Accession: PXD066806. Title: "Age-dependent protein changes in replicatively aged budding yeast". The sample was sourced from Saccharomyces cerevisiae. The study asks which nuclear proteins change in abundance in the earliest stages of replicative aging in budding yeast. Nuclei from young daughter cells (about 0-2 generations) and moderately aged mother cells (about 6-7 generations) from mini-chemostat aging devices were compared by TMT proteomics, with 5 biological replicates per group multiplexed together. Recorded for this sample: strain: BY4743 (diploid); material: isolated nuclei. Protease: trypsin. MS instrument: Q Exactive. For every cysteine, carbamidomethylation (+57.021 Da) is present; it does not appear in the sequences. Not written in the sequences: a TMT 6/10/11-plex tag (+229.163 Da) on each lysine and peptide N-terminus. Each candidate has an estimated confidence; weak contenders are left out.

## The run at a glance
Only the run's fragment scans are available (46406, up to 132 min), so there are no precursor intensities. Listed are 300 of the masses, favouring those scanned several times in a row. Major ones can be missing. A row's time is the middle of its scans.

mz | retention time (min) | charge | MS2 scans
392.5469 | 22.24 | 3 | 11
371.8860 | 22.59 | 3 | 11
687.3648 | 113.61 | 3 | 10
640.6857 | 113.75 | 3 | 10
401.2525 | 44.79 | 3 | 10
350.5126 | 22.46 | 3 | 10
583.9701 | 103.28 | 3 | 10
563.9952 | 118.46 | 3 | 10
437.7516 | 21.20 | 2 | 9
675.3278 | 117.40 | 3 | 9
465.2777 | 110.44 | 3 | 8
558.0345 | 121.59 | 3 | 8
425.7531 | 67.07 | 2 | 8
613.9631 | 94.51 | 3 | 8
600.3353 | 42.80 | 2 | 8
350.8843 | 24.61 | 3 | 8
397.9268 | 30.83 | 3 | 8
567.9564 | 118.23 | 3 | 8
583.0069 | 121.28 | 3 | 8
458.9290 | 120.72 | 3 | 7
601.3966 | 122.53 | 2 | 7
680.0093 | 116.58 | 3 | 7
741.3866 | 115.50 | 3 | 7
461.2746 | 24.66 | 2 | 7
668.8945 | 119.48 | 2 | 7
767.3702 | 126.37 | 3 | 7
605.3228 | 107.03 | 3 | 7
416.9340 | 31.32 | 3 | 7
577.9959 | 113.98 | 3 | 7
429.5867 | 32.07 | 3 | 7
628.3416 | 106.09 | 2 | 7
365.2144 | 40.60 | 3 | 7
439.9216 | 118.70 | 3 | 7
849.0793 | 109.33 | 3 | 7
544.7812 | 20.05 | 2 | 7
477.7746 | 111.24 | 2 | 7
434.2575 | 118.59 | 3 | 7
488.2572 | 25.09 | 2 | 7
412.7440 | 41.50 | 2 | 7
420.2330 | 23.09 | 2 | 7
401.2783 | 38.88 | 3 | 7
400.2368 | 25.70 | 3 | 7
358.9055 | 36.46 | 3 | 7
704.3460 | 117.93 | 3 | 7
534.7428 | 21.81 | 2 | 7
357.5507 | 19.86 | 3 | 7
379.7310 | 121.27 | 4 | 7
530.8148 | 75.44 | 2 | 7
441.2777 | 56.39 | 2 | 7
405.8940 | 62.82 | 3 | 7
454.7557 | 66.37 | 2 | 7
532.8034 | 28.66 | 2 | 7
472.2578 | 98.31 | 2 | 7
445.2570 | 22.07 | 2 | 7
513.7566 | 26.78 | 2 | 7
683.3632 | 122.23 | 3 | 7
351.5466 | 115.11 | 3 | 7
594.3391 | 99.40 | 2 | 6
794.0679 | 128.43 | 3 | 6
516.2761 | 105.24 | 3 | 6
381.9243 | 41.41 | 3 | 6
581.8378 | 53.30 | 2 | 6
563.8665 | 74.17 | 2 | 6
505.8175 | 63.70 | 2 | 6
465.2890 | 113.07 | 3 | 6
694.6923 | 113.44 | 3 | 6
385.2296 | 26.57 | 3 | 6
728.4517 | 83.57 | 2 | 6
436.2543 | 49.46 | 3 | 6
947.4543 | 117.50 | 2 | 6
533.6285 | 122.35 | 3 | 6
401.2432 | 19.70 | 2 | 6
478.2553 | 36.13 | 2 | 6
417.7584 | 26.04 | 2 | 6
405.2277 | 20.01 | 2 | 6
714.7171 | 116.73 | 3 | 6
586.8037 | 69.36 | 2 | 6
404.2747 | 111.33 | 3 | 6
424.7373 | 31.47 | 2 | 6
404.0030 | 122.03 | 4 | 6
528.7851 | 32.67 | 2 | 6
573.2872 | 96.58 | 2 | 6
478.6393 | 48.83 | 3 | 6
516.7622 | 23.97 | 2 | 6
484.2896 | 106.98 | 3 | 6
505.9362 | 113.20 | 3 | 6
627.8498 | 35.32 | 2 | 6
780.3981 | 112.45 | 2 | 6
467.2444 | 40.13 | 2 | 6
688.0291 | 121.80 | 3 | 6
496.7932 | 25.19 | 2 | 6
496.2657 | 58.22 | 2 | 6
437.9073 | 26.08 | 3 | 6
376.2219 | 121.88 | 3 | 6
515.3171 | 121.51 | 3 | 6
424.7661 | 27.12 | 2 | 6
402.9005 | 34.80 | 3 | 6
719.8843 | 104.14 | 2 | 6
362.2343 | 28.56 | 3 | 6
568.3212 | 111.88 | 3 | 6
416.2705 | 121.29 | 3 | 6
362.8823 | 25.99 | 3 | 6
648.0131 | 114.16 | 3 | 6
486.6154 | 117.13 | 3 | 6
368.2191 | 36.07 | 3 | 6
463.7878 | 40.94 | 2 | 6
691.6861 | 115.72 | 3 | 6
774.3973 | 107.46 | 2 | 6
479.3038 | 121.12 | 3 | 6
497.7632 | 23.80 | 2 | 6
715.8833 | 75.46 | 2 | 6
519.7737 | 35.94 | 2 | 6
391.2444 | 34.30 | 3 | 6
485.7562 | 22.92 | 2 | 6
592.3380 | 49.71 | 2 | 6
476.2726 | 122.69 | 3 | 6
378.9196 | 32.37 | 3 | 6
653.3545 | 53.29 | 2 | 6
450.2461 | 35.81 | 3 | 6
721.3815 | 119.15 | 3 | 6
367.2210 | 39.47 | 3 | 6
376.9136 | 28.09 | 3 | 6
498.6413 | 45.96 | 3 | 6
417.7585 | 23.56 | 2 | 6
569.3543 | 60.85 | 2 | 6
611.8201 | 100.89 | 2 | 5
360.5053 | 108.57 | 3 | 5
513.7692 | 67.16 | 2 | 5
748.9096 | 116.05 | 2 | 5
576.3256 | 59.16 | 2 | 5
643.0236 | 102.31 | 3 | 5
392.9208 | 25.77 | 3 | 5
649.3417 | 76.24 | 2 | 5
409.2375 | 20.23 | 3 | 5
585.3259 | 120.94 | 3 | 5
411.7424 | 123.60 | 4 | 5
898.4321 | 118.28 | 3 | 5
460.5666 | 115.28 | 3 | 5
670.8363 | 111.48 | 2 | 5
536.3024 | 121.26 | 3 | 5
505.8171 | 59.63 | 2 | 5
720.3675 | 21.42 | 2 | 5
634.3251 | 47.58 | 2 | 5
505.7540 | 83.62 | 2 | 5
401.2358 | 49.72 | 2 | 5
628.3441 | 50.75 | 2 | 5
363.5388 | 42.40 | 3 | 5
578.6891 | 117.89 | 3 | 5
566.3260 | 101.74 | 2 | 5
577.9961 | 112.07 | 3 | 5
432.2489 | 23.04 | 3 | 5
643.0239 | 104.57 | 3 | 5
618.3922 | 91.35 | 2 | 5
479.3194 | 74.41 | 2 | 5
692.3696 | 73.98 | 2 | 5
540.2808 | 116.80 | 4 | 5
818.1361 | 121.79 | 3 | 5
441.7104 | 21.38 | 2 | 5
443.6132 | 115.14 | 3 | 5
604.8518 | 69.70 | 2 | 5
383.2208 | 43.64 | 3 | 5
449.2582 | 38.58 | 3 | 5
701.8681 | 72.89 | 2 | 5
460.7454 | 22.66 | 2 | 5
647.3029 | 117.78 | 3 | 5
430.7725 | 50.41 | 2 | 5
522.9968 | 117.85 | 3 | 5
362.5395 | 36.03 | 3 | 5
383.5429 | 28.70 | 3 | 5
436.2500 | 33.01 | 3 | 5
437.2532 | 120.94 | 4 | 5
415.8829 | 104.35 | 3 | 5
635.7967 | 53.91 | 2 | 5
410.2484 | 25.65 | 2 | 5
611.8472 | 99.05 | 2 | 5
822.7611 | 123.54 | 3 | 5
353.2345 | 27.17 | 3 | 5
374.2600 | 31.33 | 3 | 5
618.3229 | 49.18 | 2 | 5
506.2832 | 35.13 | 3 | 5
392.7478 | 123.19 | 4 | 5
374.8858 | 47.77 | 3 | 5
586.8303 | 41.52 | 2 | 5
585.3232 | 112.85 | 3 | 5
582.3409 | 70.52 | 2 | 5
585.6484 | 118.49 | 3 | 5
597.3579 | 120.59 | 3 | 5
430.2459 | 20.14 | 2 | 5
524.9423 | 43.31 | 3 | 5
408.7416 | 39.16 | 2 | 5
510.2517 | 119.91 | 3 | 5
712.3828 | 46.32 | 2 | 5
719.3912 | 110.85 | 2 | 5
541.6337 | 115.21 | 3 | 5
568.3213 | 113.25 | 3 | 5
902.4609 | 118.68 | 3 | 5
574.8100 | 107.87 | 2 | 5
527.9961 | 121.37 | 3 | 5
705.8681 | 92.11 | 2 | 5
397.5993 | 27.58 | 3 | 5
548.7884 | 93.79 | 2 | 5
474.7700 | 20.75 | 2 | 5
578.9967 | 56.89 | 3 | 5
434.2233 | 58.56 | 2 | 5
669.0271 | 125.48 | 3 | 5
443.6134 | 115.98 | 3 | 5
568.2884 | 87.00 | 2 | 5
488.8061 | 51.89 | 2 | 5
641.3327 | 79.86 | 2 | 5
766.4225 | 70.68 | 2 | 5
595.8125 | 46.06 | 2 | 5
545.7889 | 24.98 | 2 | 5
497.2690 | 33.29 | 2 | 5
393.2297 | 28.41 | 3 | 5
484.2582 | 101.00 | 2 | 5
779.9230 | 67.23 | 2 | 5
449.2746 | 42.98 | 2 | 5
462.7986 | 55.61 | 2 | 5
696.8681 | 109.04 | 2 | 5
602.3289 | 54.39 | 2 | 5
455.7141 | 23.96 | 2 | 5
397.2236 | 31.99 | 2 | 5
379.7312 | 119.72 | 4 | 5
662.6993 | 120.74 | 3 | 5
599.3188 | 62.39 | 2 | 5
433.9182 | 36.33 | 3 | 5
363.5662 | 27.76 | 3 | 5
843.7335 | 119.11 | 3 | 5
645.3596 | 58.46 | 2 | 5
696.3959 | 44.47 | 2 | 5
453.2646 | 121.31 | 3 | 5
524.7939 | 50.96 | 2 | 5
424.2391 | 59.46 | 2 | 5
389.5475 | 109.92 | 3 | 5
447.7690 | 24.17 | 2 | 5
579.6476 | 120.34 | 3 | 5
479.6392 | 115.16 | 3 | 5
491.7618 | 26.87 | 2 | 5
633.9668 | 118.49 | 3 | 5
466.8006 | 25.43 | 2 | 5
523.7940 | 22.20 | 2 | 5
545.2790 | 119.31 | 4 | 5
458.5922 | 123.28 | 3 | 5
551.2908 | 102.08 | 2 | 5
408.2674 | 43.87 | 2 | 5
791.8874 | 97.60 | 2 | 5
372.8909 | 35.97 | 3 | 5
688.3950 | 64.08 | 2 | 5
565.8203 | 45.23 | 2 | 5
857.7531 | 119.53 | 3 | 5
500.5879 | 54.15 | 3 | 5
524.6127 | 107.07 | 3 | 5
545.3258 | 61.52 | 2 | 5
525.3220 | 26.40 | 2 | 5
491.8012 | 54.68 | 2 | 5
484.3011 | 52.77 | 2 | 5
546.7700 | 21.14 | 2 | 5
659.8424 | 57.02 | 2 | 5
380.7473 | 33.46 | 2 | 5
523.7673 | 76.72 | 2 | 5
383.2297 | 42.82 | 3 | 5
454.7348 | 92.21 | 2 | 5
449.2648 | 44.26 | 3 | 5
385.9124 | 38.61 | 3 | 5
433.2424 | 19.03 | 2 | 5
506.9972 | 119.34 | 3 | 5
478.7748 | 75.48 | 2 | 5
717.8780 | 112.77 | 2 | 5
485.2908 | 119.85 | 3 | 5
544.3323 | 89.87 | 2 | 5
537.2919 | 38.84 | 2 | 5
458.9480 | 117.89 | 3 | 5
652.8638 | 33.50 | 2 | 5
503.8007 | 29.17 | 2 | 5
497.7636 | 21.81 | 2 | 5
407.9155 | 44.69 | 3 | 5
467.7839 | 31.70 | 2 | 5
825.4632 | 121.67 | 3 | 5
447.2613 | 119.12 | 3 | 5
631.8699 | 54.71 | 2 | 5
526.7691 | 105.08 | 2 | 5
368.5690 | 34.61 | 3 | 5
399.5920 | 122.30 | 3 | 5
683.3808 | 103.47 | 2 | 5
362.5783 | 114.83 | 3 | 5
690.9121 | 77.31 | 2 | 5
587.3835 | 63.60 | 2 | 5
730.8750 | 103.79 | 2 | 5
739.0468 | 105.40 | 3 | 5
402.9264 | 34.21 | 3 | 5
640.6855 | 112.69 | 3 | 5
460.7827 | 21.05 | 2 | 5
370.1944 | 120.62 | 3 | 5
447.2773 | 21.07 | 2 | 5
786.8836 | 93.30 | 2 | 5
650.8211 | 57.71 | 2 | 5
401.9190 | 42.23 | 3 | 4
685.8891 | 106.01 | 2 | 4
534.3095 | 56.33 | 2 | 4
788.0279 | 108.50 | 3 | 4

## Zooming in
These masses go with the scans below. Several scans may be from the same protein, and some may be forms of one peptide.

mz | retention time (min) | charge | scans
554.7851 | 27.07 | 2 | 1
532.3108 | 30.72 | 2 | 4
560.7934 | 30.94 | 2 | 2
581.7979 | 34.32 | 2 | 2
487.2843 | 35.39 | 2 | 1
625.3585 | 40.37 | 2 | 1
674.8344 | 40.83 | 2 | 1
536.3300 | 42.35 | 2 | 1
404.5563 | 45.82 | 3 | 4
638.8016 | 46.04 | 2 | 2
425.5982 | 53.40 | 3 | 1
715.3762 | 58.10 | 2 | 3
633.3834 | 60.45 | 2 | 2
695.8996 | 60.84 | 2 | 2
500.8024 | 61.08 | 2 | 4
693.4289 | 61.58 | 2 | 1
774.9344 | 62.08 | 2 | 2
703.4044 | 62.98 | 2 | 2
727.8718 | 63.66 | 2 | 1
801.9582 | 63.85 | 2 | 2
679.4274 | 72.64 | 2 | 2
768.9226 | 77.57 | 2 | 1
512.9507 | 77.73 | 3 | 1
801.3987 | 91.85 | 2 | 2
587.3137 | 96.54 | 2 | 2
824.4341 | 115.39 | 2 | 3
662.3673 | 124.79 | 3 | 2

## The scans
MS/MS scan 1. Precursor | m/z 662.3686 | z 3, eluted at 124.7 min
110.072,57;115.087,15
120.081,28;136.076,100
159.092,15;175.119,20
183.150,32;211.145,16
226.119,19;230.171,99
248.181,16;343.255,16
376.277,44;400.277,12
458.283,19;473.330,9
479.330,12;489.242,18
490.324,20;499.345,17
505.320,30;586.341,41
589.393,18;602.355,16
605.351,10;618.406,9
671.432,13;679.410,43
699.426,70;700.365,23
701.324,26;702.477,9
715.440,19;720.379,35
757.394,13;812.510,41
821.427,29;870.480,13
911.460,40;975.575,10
Annotated peaks: y1 (175.119), y4 (489.242), y6 (701.324), y8 (911.460), b1 (343.255), b2 (458.283), b3 (586.341), b4 (699.426), b5 (812.510), b6 (975.575), a4 (671.432), imm Y (136.076), intact tag (230.171)
Best hit: LDQLIYVPLPDENAR
Confidence: very strong, 99%

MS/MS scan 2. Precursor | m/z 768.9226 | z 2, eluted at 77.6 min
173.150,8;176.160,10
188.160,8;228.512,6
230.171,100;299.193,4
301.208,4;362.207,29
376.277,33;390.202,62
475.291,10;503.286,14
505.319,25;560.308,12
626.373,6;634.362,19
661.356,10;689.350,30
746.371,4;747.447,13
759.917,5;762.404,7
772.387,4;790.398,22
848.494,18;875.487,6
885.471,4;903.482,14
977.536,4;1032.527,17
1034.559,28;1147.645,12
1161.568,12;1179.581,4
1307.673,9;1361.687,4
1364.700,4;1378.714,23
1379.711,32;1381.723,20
Annotated peaks: y1 (376.277), y2 (505.319), y3 (634.362), y4 (747.447), y5 (848.494), y6 (977.536), y7 (1034.559), y8 (1147.645), b1 (390.202), b2 (503.286), b3 (560.308), b4 (689.350), b5 (790.398), b6 (903.482), b7 (1032.527), b8 (1161.568), b5-H2O (772.387), b6-H2O (885.471), a1 (362.207), a2 (475.291), a4 (661.356), a5 (762.404), a6 (875.487), precursor-H2O 2+ (759.917), intact tag (230.171)
Best hit: CIGETLEEK
Confidence: very strong, 99%

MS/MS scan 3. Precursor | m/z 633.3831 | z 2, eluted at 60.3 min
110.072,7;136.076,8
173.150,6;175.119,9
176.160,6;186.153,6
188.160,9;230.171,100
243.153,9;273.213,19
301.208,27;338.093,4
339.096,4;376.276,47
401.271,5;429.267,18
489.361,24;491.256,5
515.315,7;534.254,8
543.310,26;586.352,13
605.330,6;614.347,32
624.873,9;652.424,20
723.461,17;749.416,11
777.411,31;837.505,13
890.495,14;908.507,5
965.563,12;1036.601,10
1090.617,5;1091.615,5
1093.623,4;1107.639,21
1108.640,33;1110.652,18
Annotated peaks: y1 (376.276), y2 (489.361), y3 (652.424), y4 (723.461), y5 (837.505), y6 (965.563), b1 (301.208), b2 (429.267), b3 (543.310), b4 (614.347), b5 (777.411), b6 (890.495), a1 (273.213), a2 (401.271), a3 (515.315), a4 (586.352), a5 (749.416), precursor-NH3 2+ (624.873), imm Y (136.076), intact tag (230.171)
Best hit: AQNAYLK
Confidence: very strong, 99%

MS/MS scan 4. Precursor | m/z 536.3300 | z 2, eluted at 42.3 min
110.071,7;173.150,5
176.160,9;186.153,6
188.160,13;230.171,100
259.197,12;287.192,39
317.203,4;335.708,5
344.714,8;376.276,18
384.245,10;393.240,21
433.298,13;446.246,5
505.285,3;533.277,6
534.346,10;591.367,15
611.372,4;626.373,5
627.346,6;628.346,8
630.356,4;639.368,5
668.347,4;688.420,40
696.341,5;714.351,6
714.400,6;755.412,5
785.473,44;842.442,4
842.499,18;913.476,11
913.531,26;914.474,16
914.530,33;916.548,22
Annotated peaks: y1 (376.276), y2 (433.298), y3 (534.346), y4 (591.367), y5 (688.420), y5 2+ (344.714), y6 (785.473), y6 2+ (393.240), b1 (287.192), b2 (384.245), b5 (639.368), y5-H2O 2+ (335.708), a1 (259.197), a5 (611.372), intact tag (230.171)
Best hit: GPPGTGK
Confidence: very strong, 99%

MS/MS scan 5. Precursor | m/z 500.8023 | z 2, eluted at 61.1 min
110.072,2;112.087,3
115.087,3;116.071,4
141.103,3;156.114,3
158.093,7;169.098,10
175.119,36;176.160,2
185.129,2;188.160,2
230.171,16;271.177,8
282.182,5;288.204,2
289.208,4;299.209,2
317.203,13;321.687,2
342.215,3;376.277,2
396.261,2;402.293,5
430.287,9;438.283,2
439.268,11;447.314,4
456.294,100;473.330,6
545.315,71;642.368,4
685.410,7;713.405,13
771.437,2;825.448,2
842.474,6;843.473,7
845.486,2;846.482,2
Annotated peaks: y1 (175.119), y2 (288.204), y4 (456.294), b1 (317.203), b2 (430.287), b3 (545.315), b4 (642.368), b5 (713.405), y1-NH3 (158.093), y2-NH3 (271.177), y3-NH3 (342.215), y4-H2O (438.283), y4-NH3 (439.268), a1 (289.208), a2 (402.293), a5 (685.410), internal-PA-CO (141.103), internal-PA (169.098), internal-AL (185.129), internal-PAL (282.182), imm R-NH3 (112.087), intact tag (230.171)
Best hit: SIDPALR
Confidence: very strong, 99%

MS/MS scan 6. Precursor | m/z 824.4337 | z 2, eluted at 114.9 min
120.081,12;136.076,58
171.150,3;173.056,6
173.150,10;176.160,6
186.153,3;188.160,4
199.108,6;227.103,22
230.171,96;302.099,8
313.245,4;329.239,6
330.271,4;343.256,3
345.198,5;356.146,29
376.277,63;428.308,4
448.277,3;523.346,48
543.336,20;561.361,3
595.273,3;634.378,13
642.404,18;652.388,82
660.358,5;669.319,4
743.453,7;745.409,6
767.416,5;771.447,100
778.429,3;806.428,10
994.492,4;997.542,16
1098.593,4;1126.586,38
Annotated peaks: b1 (329.239), b2 (428.308), b3 (543.336), b4 (642.404), b5 (771.447), b7 (997.542), b8 (1126.586), a5 (743.453), a8 (1098.593), internal-EPE (356.146), imm Y (136.076), intact tag (230.171)
Best hit: VVDVEPEEYAVVA
Confidence: very strong, 99%

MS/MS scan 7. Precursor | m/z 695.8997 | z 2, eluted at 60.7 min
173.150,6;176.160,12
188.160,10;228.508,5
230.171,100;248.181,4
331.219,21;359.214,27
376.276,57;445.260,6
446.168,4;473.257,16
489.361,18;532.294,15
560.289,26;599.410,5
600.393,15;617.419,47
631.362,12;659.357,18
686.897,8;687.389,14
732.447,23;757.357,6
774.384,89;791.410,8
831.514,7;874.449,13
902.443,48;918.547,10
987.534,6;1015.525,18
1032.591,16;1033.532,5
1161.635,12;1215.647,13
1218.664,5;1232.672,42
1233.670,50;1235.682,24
Annotated peaks: y1 (376.276), y2 (489.361), y3 (617.419), y4 (732.447), y5 (831.514), y6 (918.547), y7 (1032.591), b1 (359.214), b2 (473.257), b3 (560.289), b4 (659.357), b5 (774.384), b6 (902.443), b7 (1015.525), y3-H2O (599.410), y3-NH3 (600.393), b5-NH3 (757.357), a1 (331.219), a2 (445.260), a3 (532.294), a4 (631.362), a6 (874.449), a7 (987.534), precursor-H2O 2+ (686.897), precursor-NH3 2+ (687.389), intact tag (230.171)
Best hit: ENSVDQIK
Confidence: very strong, 99%

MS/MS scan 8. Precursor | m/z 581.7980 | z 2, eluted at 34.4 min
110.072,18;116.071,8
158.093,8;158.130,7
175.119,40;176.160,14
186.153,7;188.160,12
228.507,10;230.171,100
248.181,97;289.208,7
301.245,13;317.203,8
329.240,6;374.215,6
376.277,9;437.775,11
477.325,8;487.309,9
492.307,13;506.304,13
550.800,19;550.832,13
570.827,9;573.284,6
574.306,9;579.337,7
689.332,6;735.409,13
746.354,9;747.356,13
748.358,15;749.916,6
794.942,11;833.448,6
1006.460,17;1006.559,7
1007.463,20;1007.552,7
Annotated peaks: y1 (175.119), b1 (317.203), b4 (689.332), b5 (746.354), y1-NH3 (158.093), a1 (289.208), precursor-NH3 2+ (573.284), intact tag (230.171)
Best hit: SNEEGIER
Confidence: moderate, 70%

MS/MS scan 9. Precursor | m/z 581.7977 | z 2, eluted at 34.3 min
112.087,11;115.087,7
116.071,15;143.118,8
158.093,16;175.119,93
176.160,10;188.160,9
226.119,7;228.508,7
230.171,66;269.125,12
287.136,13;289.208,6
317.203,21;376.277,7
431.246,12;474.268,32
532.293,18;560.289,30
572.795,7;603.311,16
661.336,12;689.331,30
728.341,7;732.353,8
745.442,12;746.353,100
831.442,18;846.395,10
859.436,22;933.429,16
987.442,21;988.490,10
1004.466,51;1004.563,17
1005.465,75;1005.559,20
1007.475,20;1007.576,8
Annotated peaks: y1 (175.119), y4 (474.268), y5 (603.311), y6 (732.353), y7 (846.395), b1 (317.203), b2 (431.246), b3 (560.289), b4 (689.331), b5 (746.353), b6 (859.436), y1-NH3 (158.093), y2-NH3 (287.136), b5-H2O (728.341), a1 (289.208), a3 (532.293), a4 (661.336), a6 (831.442), precursor-H2O 2+ (572.795), imm R-NH3 (112.087), intact tag (230.171)
Best hit: SNEEGIER
Confidence: very strong, 99%

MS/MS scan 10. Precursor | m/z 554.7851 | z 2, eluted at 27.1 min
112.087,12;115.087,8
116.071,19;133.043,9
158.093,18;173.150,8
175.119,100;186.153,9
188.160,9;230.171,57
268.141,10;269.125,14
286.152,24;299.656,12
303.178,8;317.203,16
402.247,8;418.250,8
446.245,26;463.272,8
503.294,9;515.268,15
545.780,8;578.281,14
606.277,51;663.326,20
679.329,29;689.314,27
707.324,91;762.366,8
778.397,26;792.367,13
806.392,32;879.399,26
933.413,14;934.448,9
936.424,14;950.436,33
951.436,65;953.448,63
Annotated peaks: y1 (175.119), y2 (303.178), y3 (402.247), y4 (503.294), y5 (663.326), y6 (792.367), b1 (317.203), b2 (446.245), b3 (606.277), b4 (707.324), b5 (806.392), b6 (934.448), y1-NH3 (158.093), y2-NH3 (286.152), b4-H2O (689.314), a2 (418.250), a3 (578.281), a4 (679.329), a5 (778.397), precursor-H2O 2+ (545.780), imm R-NH3 (112.087), imm C(cam) (133.043), intact tag (230.171)
Best hit: SECTVQR
Confidence: very strong, 99%

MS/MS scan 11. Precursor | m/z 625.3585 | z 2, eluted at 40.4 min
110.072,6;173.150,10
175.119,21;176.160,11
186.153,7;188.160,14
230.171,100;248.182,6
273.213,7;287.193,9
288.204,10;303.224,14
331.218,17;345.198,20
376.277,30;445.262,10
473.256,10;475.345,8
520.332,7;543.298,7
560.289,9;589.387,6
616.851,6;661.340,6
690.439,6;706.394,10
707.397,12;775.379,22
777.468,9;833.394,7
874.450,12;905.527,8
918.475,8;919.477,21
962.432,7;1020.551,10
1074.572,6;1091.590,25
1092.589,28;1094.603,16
Annotated peaks: y1 (376.277), y2 (475.345), y3 (589.387), y4 (690.439), y5 (777.468), y6 (905.527), b1 (345.198), b2 (473.256), b3 (560.289), b4 (661.340), b5 (775.379), b6 (874.450), a2 (445.262), precursor-NH3 2+ (616.851), intact tag (230.171)
Best hit: DQSTNVK
Confidence: very strong, 99%

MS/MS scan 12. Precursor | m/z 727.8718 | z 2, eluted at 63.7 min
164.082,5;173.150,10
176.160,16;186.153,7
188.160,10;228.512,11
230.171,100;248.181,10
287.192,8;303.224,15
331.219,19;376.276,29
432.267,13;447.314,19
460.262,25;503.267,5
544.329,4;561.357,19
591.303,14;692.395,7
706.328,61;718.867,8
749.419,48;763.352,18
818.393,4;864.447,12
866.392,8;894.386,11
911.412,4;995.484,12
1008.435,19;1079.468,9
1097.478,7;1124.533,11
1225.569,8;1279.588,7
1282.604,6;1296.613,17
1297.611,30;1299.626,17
Annotated peaks: y1 (376.276), y2 (447.314), y3 (561.357), y4 (692.395), y5 (749.419), y6 (864.447), y7 (995.484), y8 (1124.533), b1 (331.219), b2 (460.262), b3 (591.303), b4 (706.328), b5 (763.352), b6 (894.386), b7 (1008.435), b8 (1079.468), y3-NH3 (544.329), a1 (303.224), a2 (432.267), a6 (866.392), precursor-H2O 2+ (718.867), intact tag (230.171)
Best hit: TEMDGMNAK
Confidence: very strong, 99%

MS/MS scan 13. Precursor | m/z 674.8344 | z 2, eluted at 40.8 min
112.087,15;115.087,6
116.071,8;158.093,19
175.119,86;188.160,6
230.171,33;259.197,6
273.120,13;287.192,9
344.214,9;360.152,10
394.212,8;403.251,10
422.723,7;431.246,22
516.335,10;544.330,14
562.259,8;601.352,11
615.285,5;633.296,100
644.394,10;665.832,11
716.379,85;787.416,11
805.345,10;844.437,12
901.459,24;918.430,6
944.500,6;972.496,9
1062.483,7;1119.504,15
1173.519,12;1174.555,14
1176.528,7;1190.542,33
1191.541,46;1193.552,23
Annotated peaks: y1 (175.119), y6 (562.259), y7 (633.296), y9 (805.345), y10 (918.430), y12 (1062.483), b1 (287.192), b2 (344.214), b3 (431.246), b4 (544.330), b5 (601.352), b6 (716.379), b7 (787.416), b8 (844.437), b9 (901.459), b10 (972.496), b12 (1174.555), y1-NH3 (158.093), y2-NH3 (273.120), y3-NH3 (360.152), y7-H2O (615.285), a1 (259.197), a3 (403.251), a4 (516.335), a10 (944.500), precursor-H2O 2+ (665.832), imm R-NH3 (112.087), intact tag (230.171)
Best hit: GGSLGDAGGASDR
Confidence: very strong, 99%

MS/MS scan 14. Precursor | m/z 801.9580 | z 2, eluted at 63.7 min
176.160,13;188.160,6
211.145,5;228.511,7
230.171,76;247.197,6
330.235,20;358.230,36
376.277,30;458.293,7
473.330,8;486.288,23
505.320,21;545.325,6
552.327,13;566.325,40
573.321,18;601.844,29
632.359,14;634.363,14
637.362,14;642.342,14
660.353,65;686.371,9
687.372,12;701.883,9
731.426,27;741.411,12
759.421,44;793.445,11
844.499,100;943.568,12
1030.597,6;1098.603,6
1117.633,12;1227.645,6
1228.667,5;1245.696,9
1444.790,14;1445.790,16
Annotated peaks: y1 (376.277), y2 (505.320), y3 (634.363), y5 (844.499), y6 (943.568), y7 (1030.597), y8 (1117.633), y9 (1245.696), b1 (358.230), b2 (486.288), b3 (573.321), b4 (660.353), b5 (759.421), b8 (1098.603), b9 (1227.645), y9-NH3 (1228.667), b4-H2O (642.342), b5-H2O (741.411), a1 (330.235), a2 (458.293), a3 (545.325), a4 (632.359), a5 (731.426), precursor-NH3 2+ (793.445), internal-PL (211.145), intact tag (230.171)
Best hit: QQSSVPLEEK
Confidence: very strong, 99%

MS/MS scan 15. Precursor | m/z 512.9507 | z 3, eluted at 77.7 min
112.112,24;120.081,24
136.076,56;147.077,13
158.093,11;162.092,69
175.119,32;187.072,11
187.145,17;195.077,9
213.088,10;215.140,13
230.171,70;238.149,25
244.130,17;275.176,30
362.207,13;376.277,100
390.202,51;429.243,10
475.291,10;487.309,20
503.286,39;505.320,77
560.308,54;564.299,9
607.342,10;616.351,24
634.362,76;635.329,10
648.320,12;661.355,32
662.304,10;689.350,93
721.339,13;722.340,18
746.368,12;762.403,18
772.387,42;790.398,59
The same neutral mass as scan 2, at another charge and at about the same time. The peaks in common include that scan's b1, b2, b3, b4, b5, y1, y2 and y3.
Annotated peaks: y1 (376.277), y2 (505.320), y3 (634.362), b1 (390.202), b2 (503.286), b3 (560.308), b4 (689.350), b5 (790.398), y2-H2O (487.309), y3-H2O (616.351), b5-H2O (772.387), a1 (362.207), a2 (475.291), a4 (661.355), a5 (762.403), internal-GE (187.072), internal-TL-CO (187.145), internal-TL (215.140), intact tag (230.171)
Best hit: CIGETLEEK
Confidence: very strong, 99%

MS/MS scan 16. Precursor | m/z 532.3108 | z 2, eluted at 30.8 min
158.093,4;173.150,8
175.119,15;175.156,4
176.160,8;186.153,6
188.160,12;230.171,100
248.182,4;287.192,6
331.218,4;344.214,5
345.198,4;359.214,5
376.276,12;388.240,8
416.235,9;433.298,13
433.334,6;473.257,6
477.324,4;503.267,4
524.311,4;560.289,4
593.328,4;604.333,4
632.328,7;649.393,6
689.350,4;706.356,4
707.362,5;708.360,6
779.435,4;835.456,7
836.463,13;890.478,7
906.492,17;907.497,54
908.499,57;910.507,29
Annotated peaks: y1 (376.276), y2 (433.298), b1 (287.192), b2 (416.235), b3 (503.267), b4 (560.289), a2 (388.240), intact tag (230.171)
Best hit: GESGAGK
Confidence: moderate, 80%

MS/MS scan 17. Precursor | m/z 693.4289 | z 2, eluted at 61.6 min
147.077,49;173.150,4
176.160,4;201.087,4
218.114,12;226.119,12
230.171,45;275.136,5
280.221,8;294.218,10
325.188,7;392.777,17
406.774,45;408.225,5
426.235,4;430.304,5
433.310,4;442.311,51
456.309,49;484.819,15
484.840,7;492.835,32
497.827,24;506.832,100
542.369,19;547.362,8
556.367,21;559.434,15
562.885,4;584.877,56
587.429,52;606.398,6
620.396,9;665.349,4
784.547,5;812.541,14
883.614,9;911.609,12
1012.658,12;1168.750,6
Annotated peaks: y1 (147.077), y2 (218.114), y3 (275.136), b1 (587.429), b3 (812.541), b4 (911.609), b4 2+ (456.309), b5 (1012.658), b5 2+ (506.832), b6 2+ (556.367), b7 (1168.750), b7 2+ (584.877), b8 2+ (620.396), y2-NH3 (201.087), b5-H2O 2+ (497.827), b6-H2O 2+ (547.362), a1 (559.434), a3 (784.547), a4 (883.614), internal-PQ (226.119), internal-PQV (325.188), internal-PQVT (426.235), intact tag (230.171)
Best hit: KPQVTVGAQ
Confidence: very strong, 99%

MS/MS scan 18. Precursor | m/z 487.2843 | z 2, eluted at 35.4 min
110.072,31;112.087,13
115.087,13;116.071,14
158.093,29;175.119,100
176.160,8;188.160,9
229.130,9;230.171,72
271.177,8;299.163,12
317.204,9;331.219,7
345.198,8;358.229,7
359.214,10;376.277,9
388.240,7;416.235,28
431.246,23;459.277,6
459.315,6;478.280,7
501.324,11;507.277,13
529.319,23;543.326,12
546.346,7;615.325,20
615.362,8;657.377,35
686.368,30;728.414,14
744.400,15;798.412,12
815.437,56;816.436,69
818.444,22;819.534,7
Annotated peaks: y1 (175.119), y5 (543.326), b1 (317.204), b2 (431.246), b5 (686.368), y1-NH3 (158.093), y2-NH3 (271.177), precursor-H2O 2+ (478.280), imm R-NH3 (112.087), intact tag (230.171)
Best hit: SNPSALR
Confidence: very strong, 98%

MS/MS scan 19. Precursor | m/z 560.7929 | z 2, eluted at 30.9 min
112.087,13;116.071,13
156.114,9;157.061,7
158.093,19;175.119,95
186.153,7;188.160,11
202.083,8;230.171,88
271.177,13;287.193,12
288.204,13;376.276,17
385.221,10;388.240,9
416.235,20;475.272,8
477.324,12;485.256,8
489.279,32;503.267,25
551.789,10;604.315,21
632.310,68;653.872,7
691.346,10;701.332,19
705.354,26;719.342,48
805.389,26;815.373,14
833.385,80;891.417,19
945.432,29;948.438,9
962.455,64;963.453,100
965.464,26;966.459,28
Annotated peaks: y1 (175.119), y2 (288.204), y4 (489.279), y6 (705.354), b1 (287.193), b2 (416.235), b3 (503.267), b4 (632.310), b5 (719.342), b6 (833.385), y1-NH3 (158.093), y2-NH3 (271.177), y3-NH3 (385.221), b3-H2O (485.256), b5-H2O (701.332), b6-H2O (815.373), a2 (388.240), a3 (475.272), a4 (604.315), a5 (691.346), a6 (805.389), precursor-H2O 2+ (551.789), internal-SN (202.083), imm R-NH3 (112.087), intact tag (230.171)
Best hit: GESESNLR
Confidence: weak, 50%
Runners-up: GESESNIR, weak, 50%
I/L variants: identical fragment masses.

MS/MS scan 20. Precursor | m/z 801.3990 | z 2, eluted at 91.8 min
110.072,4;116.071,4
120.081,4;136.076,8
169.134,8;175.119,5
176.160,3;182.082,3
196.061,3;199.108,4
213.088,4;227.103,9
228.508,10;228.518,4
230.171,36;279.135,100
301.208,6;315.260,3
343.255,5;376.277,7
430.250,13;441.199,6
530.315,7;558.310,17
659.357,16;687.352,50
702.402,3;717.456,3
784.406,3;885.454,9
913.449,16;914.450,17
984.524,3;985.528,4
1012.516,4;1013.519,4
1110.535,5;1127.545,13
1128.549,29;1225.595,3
Annotated peaks: y1 (182.082), y2 (279.135), b1 (301.208), b2 (430.250), b3 (558.310), b4 (687.352), b5 (784.406), b6 (913.449), b7 (1012.516), b8 (1127.545), a3 (530.315), a4 (659.357), a6 (885.454), a7 (984.524), internal-EP-CO (199.108), internal-DP (213.088), internal-EP (227.103), internal-PEVD (441.199), imm Y (136.076), intact tag (230.171), b6 isotope (914.450), b7 isotope (1013.519)
Best hit: AEQEPEVDPVPY
Confidence: very strong, 99%

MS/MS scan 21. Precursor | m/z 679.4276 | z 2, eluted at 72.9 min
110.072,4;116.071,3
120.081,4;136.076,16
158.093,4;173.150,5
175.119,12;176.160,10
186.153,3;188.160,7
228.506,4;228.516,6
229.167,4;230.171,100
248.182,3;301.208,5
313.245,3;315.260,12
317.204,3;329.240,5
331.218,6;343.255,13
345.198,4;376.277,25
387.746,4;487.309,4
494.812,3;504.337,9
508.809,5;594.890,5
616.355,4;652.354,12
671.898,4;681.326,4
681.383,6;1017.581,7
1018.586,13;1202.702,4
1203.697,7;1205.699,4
Annotated peaks: no assignments
Best hit: no reliable match

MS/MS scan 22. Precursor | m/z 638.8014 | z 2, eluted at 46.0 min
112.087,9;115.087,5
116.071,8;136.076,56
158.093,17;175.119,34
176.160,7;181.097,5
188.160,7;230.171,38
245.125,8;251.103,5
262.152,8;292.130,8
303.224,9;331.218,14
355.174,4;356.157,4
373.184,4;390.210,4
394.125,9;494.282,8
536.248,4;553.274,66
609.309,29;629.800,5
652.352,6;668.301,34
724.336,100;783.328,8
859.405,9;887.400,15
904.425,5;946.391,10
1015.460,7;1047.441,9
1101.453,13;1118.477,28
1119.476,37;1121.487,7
Annotated peaks: y1 (175.119), y2 (262.152), y3 (390.210), y4 (553.274), y5 (668.301), y6 (783.328), y7 (946.391), b1 (331.218), b2 (494.282), b3 (609.309), b4 (724.336), b5 (887.400), b6 (1015.460), y1-NH3 (158.093), y2-NH3 (245.125), y3-NH3 (373.184), y4-NH3 (536.248), a1 (303.224), a5 (859.405), precursor-H2O 2+ (629.800), internal-YQ (292.130), internal-YDD (394.125), imm R-NH3 (112.087), imm Y (136.076), intact tag (230.171)
Best hit: TYDDYQSR
Confidence: very strong, 99%

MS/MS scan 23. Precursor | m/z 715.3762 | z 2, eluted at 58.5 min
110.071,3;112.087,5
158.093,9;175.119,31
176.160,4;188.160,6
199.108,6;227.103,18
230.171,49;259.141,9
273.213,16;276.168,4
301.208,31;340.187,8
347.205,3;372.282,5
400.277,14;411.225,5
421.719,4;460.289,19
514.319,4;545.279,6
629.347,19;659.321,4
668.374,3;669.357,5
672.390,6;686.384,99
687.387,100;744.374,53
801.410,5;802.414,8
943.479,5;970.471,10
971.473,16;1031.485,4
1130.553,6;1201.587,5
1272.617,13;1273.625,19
Annotated peaks: y1 (175.119), y2 (276.168), y3 (347.205), y4 (460.289), y6 (686.384), y7 (801.410), b1 (301.208), b2 (400.277), b3 (514.319), b4 (629.347), b5 (744.374), b7 (970.471), y1-NH3 (158.093), y2-NH3 (259.141), y6-H2O (668.374), y6-NH3 (669.357), a1 (273.213), a2 (372.282), internal-PE-CO (199.108), internal-PE (227.103), internal-PEL (340.187), internal-PELA (411.225), imm R-NH3 (112.087), intact tag (230.171)
Best hit: AVNDDPELATR
Confidence: very strong, 99%

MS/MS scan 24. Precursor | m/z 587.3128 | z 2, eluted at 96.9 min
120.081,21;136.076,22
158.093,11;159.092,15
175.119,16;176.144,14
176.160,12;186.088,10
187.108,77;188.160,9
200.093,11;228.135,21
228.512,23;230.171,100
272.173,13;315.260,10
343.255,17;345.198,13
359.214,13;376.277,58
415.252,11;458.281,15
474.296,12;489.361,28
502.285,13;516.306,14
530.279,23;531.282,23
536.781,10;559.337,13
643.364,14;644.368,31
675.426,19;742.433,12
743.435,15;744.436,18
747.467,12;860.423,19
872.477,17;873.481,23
Annotated peaks: no assignments
Best hit: none found

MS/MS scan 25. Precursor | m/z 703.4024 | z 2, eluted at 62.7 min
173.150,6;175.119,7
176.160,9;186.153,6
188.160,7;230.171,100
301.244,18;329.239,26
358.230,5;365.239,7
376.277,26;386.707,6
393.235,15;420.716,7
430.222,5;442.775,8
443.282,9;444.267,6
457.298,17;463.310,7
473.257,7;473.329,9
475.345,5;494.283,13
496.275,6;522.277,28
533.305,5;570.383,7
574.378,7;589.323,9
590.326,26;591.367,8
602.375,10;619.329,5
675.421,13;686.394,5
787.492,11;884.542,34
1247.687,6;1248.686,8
Annotated peaks: y1 (376.277), y2 (463.310), y3 (591.367), y5 (787.492), y6 (884.542), y6 2+ (442.775), b1 (393.235), b2 (522.277), b3 (619.329), a1 (365.239), a2 (494.283), intact tag (230.171)
Best hit: YEPPVQSK
Confidence: very strong, 99%

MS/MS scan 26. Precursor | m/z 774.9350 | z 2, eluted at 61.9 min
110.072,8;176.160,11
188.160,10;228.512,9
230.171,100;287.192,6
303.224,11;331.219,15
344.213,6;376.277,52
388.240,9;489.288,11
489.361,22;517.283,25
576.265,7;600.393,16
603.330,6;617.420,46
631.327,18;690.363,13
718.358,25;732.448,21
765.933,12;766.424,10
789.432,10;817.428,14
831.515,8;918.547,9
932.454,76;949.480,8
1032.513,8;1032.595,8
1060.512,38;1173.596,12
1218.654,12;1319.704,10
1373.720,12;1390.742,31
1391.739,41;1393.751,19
Against scan 7, the neutral mass is about 158.07 Da heavier. Shared peaks include scan 7's y1, y2, y3, y4, y5, y6 and y7. Shifted by that mass: scan 7's b1 to 517.283 (b3 here), b2 to 631.327 (b4 here), b3 to 718.358 (b5 here), b4 to 817.428 (b6 here), b5 to 932.454 (b7 here).
Annotated peaks: y1 (376.277), y2 (489.361), y3 (617.420), y4 (732.448), y5 (831.515), y6 (918.547), y7 (1032.595), y9 (1218.654), b1 (331.219), b2 (388.240), b3 (517.283), b4 (631.327), b5 (718.358), b6 (817.428), b7 (932.454), b8 (1060.512), b9 (1173.596), y3-NH3 (600.393), a1 (303.224), a3 (489.288), a4 (603.330), a5 (690.363), a6 (789.432), a8 (1032.513), precursor-H2O 2+ (765.933), precursor-NH3 2+ (766.424), intact tag (230.171)
Best hit: TGENSVDQIK
Confidence: very strong, 99%

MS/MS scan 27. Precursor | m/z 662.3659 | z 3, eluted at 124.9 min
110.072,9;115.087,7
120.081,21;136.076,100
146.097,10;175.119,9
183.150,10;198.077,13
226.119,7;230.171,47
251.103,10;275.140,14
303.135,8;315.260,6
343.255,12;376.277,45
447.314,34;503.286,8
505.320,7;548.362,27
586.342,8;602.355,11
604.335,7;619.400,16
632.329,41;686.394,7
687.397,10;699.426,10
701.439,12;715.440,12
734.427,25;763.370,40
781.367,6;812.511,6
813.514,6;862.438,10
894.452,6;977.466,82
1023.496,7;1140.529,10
The same precursor as scan 1 and at about the same time. Shared peaks include that scan's b1, b3, b4, b5 and y1.
Annotated peaks: y1 (175.119), b1 (343.255), b3 (586.342), b4 (699.426), b5 (812.511), a1 (315.260), imm Y (136.076), intact tag (230.171), b5 isotope (813.514)
Best hit: LDQLIYVPLPDENAR
Confidence: strong, 90%

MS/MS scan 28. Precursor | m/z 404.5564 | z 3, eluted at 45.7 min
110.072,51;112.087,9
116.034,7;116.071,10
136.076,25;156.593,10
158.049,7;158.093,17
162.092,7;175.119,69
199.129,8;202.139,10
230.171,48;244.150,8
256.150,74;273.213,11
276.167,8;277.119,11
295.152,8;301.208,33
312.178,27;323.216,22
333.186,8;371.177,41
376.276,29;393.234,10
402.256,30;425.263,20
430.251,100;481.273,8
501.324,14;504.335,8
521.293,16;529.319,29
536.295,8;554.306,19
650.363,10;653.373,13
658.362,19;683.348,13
Annotated peaks: y1 (175.119), y2 (312.178), y2 2+ (156.593), y3 (425.263), y4 (554.306), y5 (683.348), b1 (301.208), b2 (430.251), b3 (529.319), b4 (658.362), y1-NH3 (158.093), y2-NH3 (295.152), y4-H2O (536.295), a1 (273.213), a2 (402.256), a3 (501.324), imm H (110.072), imm R-NH3 (112.087), intact tag (230.171)
Best hit: AEVEELHR
Confidence: very strong, 99%

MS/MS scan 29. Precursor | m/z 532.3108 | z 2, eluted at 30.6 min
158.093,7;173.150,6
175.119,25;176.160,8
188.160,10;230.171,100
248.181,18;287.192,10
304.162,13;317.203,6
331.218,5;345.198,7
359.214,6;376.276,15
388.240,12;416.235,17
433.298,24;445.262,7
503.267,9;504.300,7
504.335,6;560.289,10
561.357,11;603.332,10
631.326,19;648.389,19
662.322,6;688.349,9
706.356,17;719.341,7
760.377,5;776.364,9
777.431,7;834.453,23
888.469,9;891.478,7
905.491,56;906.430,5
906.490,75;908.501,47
Annotated peaks: y1 (376.276), y2 (433.298), y3 (504.335), y4 (561.357), y5 (648.389), y6 (777.431), b1 (287.192), b2 (416.235), b3 (503.267), b4 (560.289), b5 (631.326), b6 (688.349), a2 (388.240), a5 (603.332), intact tag (230.171)
Best hit: GESGAGK
Confidence: very strong, 99%

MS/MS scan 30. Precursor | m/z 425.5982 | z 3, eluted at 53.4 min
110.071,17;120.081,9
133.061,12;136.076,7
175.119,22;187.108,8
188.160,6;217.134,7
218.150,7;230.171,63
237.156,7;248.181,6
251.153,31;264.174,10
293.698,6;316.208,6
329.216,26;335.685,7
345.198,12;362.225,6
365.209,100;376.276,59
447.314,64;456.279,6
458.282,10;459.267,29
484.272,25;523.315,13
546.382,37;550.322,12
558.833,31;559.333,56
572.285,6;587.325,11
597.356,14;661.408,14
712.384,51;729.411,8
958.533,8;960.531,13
Annotated peaks: y1 (376.276), y2 (447.314), y3 (546.382), y4 (661.408), b1 (345.198), b2 2+ (251.153), b4 (729.411), b4 2+ (365.209), b2-NH3 (484.272), b3-NH3 (597.356), b4-NH3 (712.384), intact tag (230.171)
Best hit: DRLDVAK
Confidence: very strong, 99%

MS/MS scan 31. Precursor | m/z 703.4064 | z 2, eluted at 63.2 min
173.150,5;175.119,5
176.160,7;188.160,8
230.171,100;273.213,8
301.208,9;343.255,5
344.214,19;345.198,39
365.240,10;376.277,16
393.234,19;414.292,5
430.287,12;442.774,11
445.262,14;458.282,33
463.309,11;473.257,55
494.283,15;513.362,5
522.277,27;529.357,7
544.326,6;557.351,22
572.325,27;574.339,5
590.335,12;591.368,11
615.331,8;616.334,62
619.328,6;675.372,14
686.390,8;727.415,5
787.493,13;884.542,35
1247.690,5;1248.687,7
Same precursor as scan 25 and at about the same time. Shared peaks include scan 25's b2, b3, y1, y2, y3, y5, y6 and y6 2+.
Annotated peaks: y1 (376.277), y2 (463.309), y3 (591.368), y5 (787.493), y6 (884.542), y6 2+ (442.774), b1 (393.234), b2 (522.277), b3 (619.328), y3-NH3 (574.339), a1 (365.240), a2 (494.283), intact tag (230.171)
Best hit: YEPPVQSK
Confidence: very strong, 99%

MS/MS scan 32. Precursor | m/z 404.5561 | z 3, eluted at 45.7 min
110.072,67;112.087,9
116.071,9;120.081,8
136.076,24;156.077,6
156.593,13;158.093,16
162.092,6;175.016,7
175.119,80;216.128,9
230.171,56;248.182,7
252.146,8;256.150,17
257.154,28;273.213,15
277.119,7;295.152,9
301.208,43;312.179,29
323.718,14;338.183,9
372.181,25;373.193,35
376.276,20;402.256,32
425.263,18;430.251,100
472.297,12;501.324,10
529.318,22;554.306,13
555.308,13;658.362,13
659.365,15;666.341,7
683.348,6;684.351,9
Same precursor as scan 28 and at about the same time. Recurring here: scan 28's b3, b4, y1, y2, y2 2+, y3, y4 and y5.
Annotated peaks: y1 (175.119), y2 (312.179), y2 2+ (156.593), y3 (425.263), y4 (554.306), y5 (683.348), b1 (301.208), b2 (430.251), b3 (529.318), b4 (658.362), y1-NH3 (158.093), y2-NH3 (295.152), a1 (273.213), a2 (402.256), a3 (501.324), imm H (110.072), imm R-NH3 (112.087), intact tag (230.171)
Best hit: AEVEELHR
Confidence: very strong, 99%

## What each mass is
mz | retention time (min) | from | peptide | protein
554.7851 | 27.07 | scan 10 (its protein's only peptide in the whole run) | SECTVQR | GIS2 (rests on one peptide)
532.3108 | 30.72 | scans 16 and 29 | GESGAGK | PDR12 (or a close relative)
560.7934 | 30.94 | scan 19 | GESESNLR (I or L uncertain) | CDC48
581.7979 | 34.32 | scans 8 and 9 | SNEEGIER | PDR12
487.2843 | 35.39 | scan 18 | SNPSALR | CDC48
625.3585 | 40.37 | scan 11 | DQSTNVK | RPT3
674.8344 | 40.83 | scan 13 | GGSLGDAGGASDR | CDC48
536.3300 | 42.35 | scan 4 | GPPGTGK | CDC48 (or a close relative)
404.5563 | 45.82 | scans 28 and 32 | AEVEELHR | PDR12
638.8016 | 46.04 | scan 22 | TYDDYQSR | PDR12
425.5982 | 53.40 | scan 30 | DRLDVAK | PDR12
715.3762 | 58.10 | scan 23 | AVNDDPELATR | PDR12
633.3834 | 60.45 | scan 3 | AQNAYLK | TPI1
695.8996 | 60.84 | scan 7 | ENSVDQIK | TPI1
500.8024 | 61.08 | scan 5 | SIDPALR | CDC48
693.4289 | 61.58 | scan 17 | KPQVTVGAQ | TPI1
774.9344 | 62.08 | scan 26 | TGENSVDQIK | TPI1
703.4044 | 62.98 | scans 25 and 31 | YEPPVQSK | RPT2
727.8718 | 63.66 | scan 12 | TEMDGMNAK | CDC48
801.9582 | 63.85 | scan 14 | QQSSVPLEEK | PDR12
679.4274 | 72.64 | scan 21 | no label | -
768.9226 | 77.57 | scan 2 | CIGETLEEK | TPI1
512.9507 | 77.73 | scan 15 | CIGETLEEK | TPI1
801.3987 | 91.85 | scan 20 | AEQEPEVDPVPY | CDC48
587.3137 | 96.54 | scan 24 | no label | -
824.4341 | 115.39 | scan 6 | VVDVEPEEYAVVA | CDC48
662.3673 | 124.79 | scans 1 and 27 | LDQLIYVPLPDENAR | CDC48

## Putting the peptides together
- Scans 1, 4, 5, 6, 12, 13, 18, 19, 20 and 27: 9 peptides of Cell division control protein 48 (CDC48, P25694). These scans cover residues 175-187, 255-261, 290-297, 362-368, 469-475, 597-609, 616-624, 649-663 and 741-752 of its 835 residues. 1 of the peptides could also come from a close relative.
- Scans 2, 3, 7, 15, 17 and 26: 5 peptides of Triosephosphate isomerase (TPI1, P00942). These scans cover residues 56-69, 75-84 and 126-134 of its 248 residues.
- Scans 9, 14, 22, 23, 28, 29, 30 and 32: 7 peptides of ATP-dependent permease PDR12 (PDR12, Q02785). These scans cover residues 56-63, 450-457, 465-471, 878-884, 946-955, 1129-1136 and 1142-1152 of its 1511 residues. 1 of the peptides could also come from a close relative. Scans 8 and 16 may belong here too.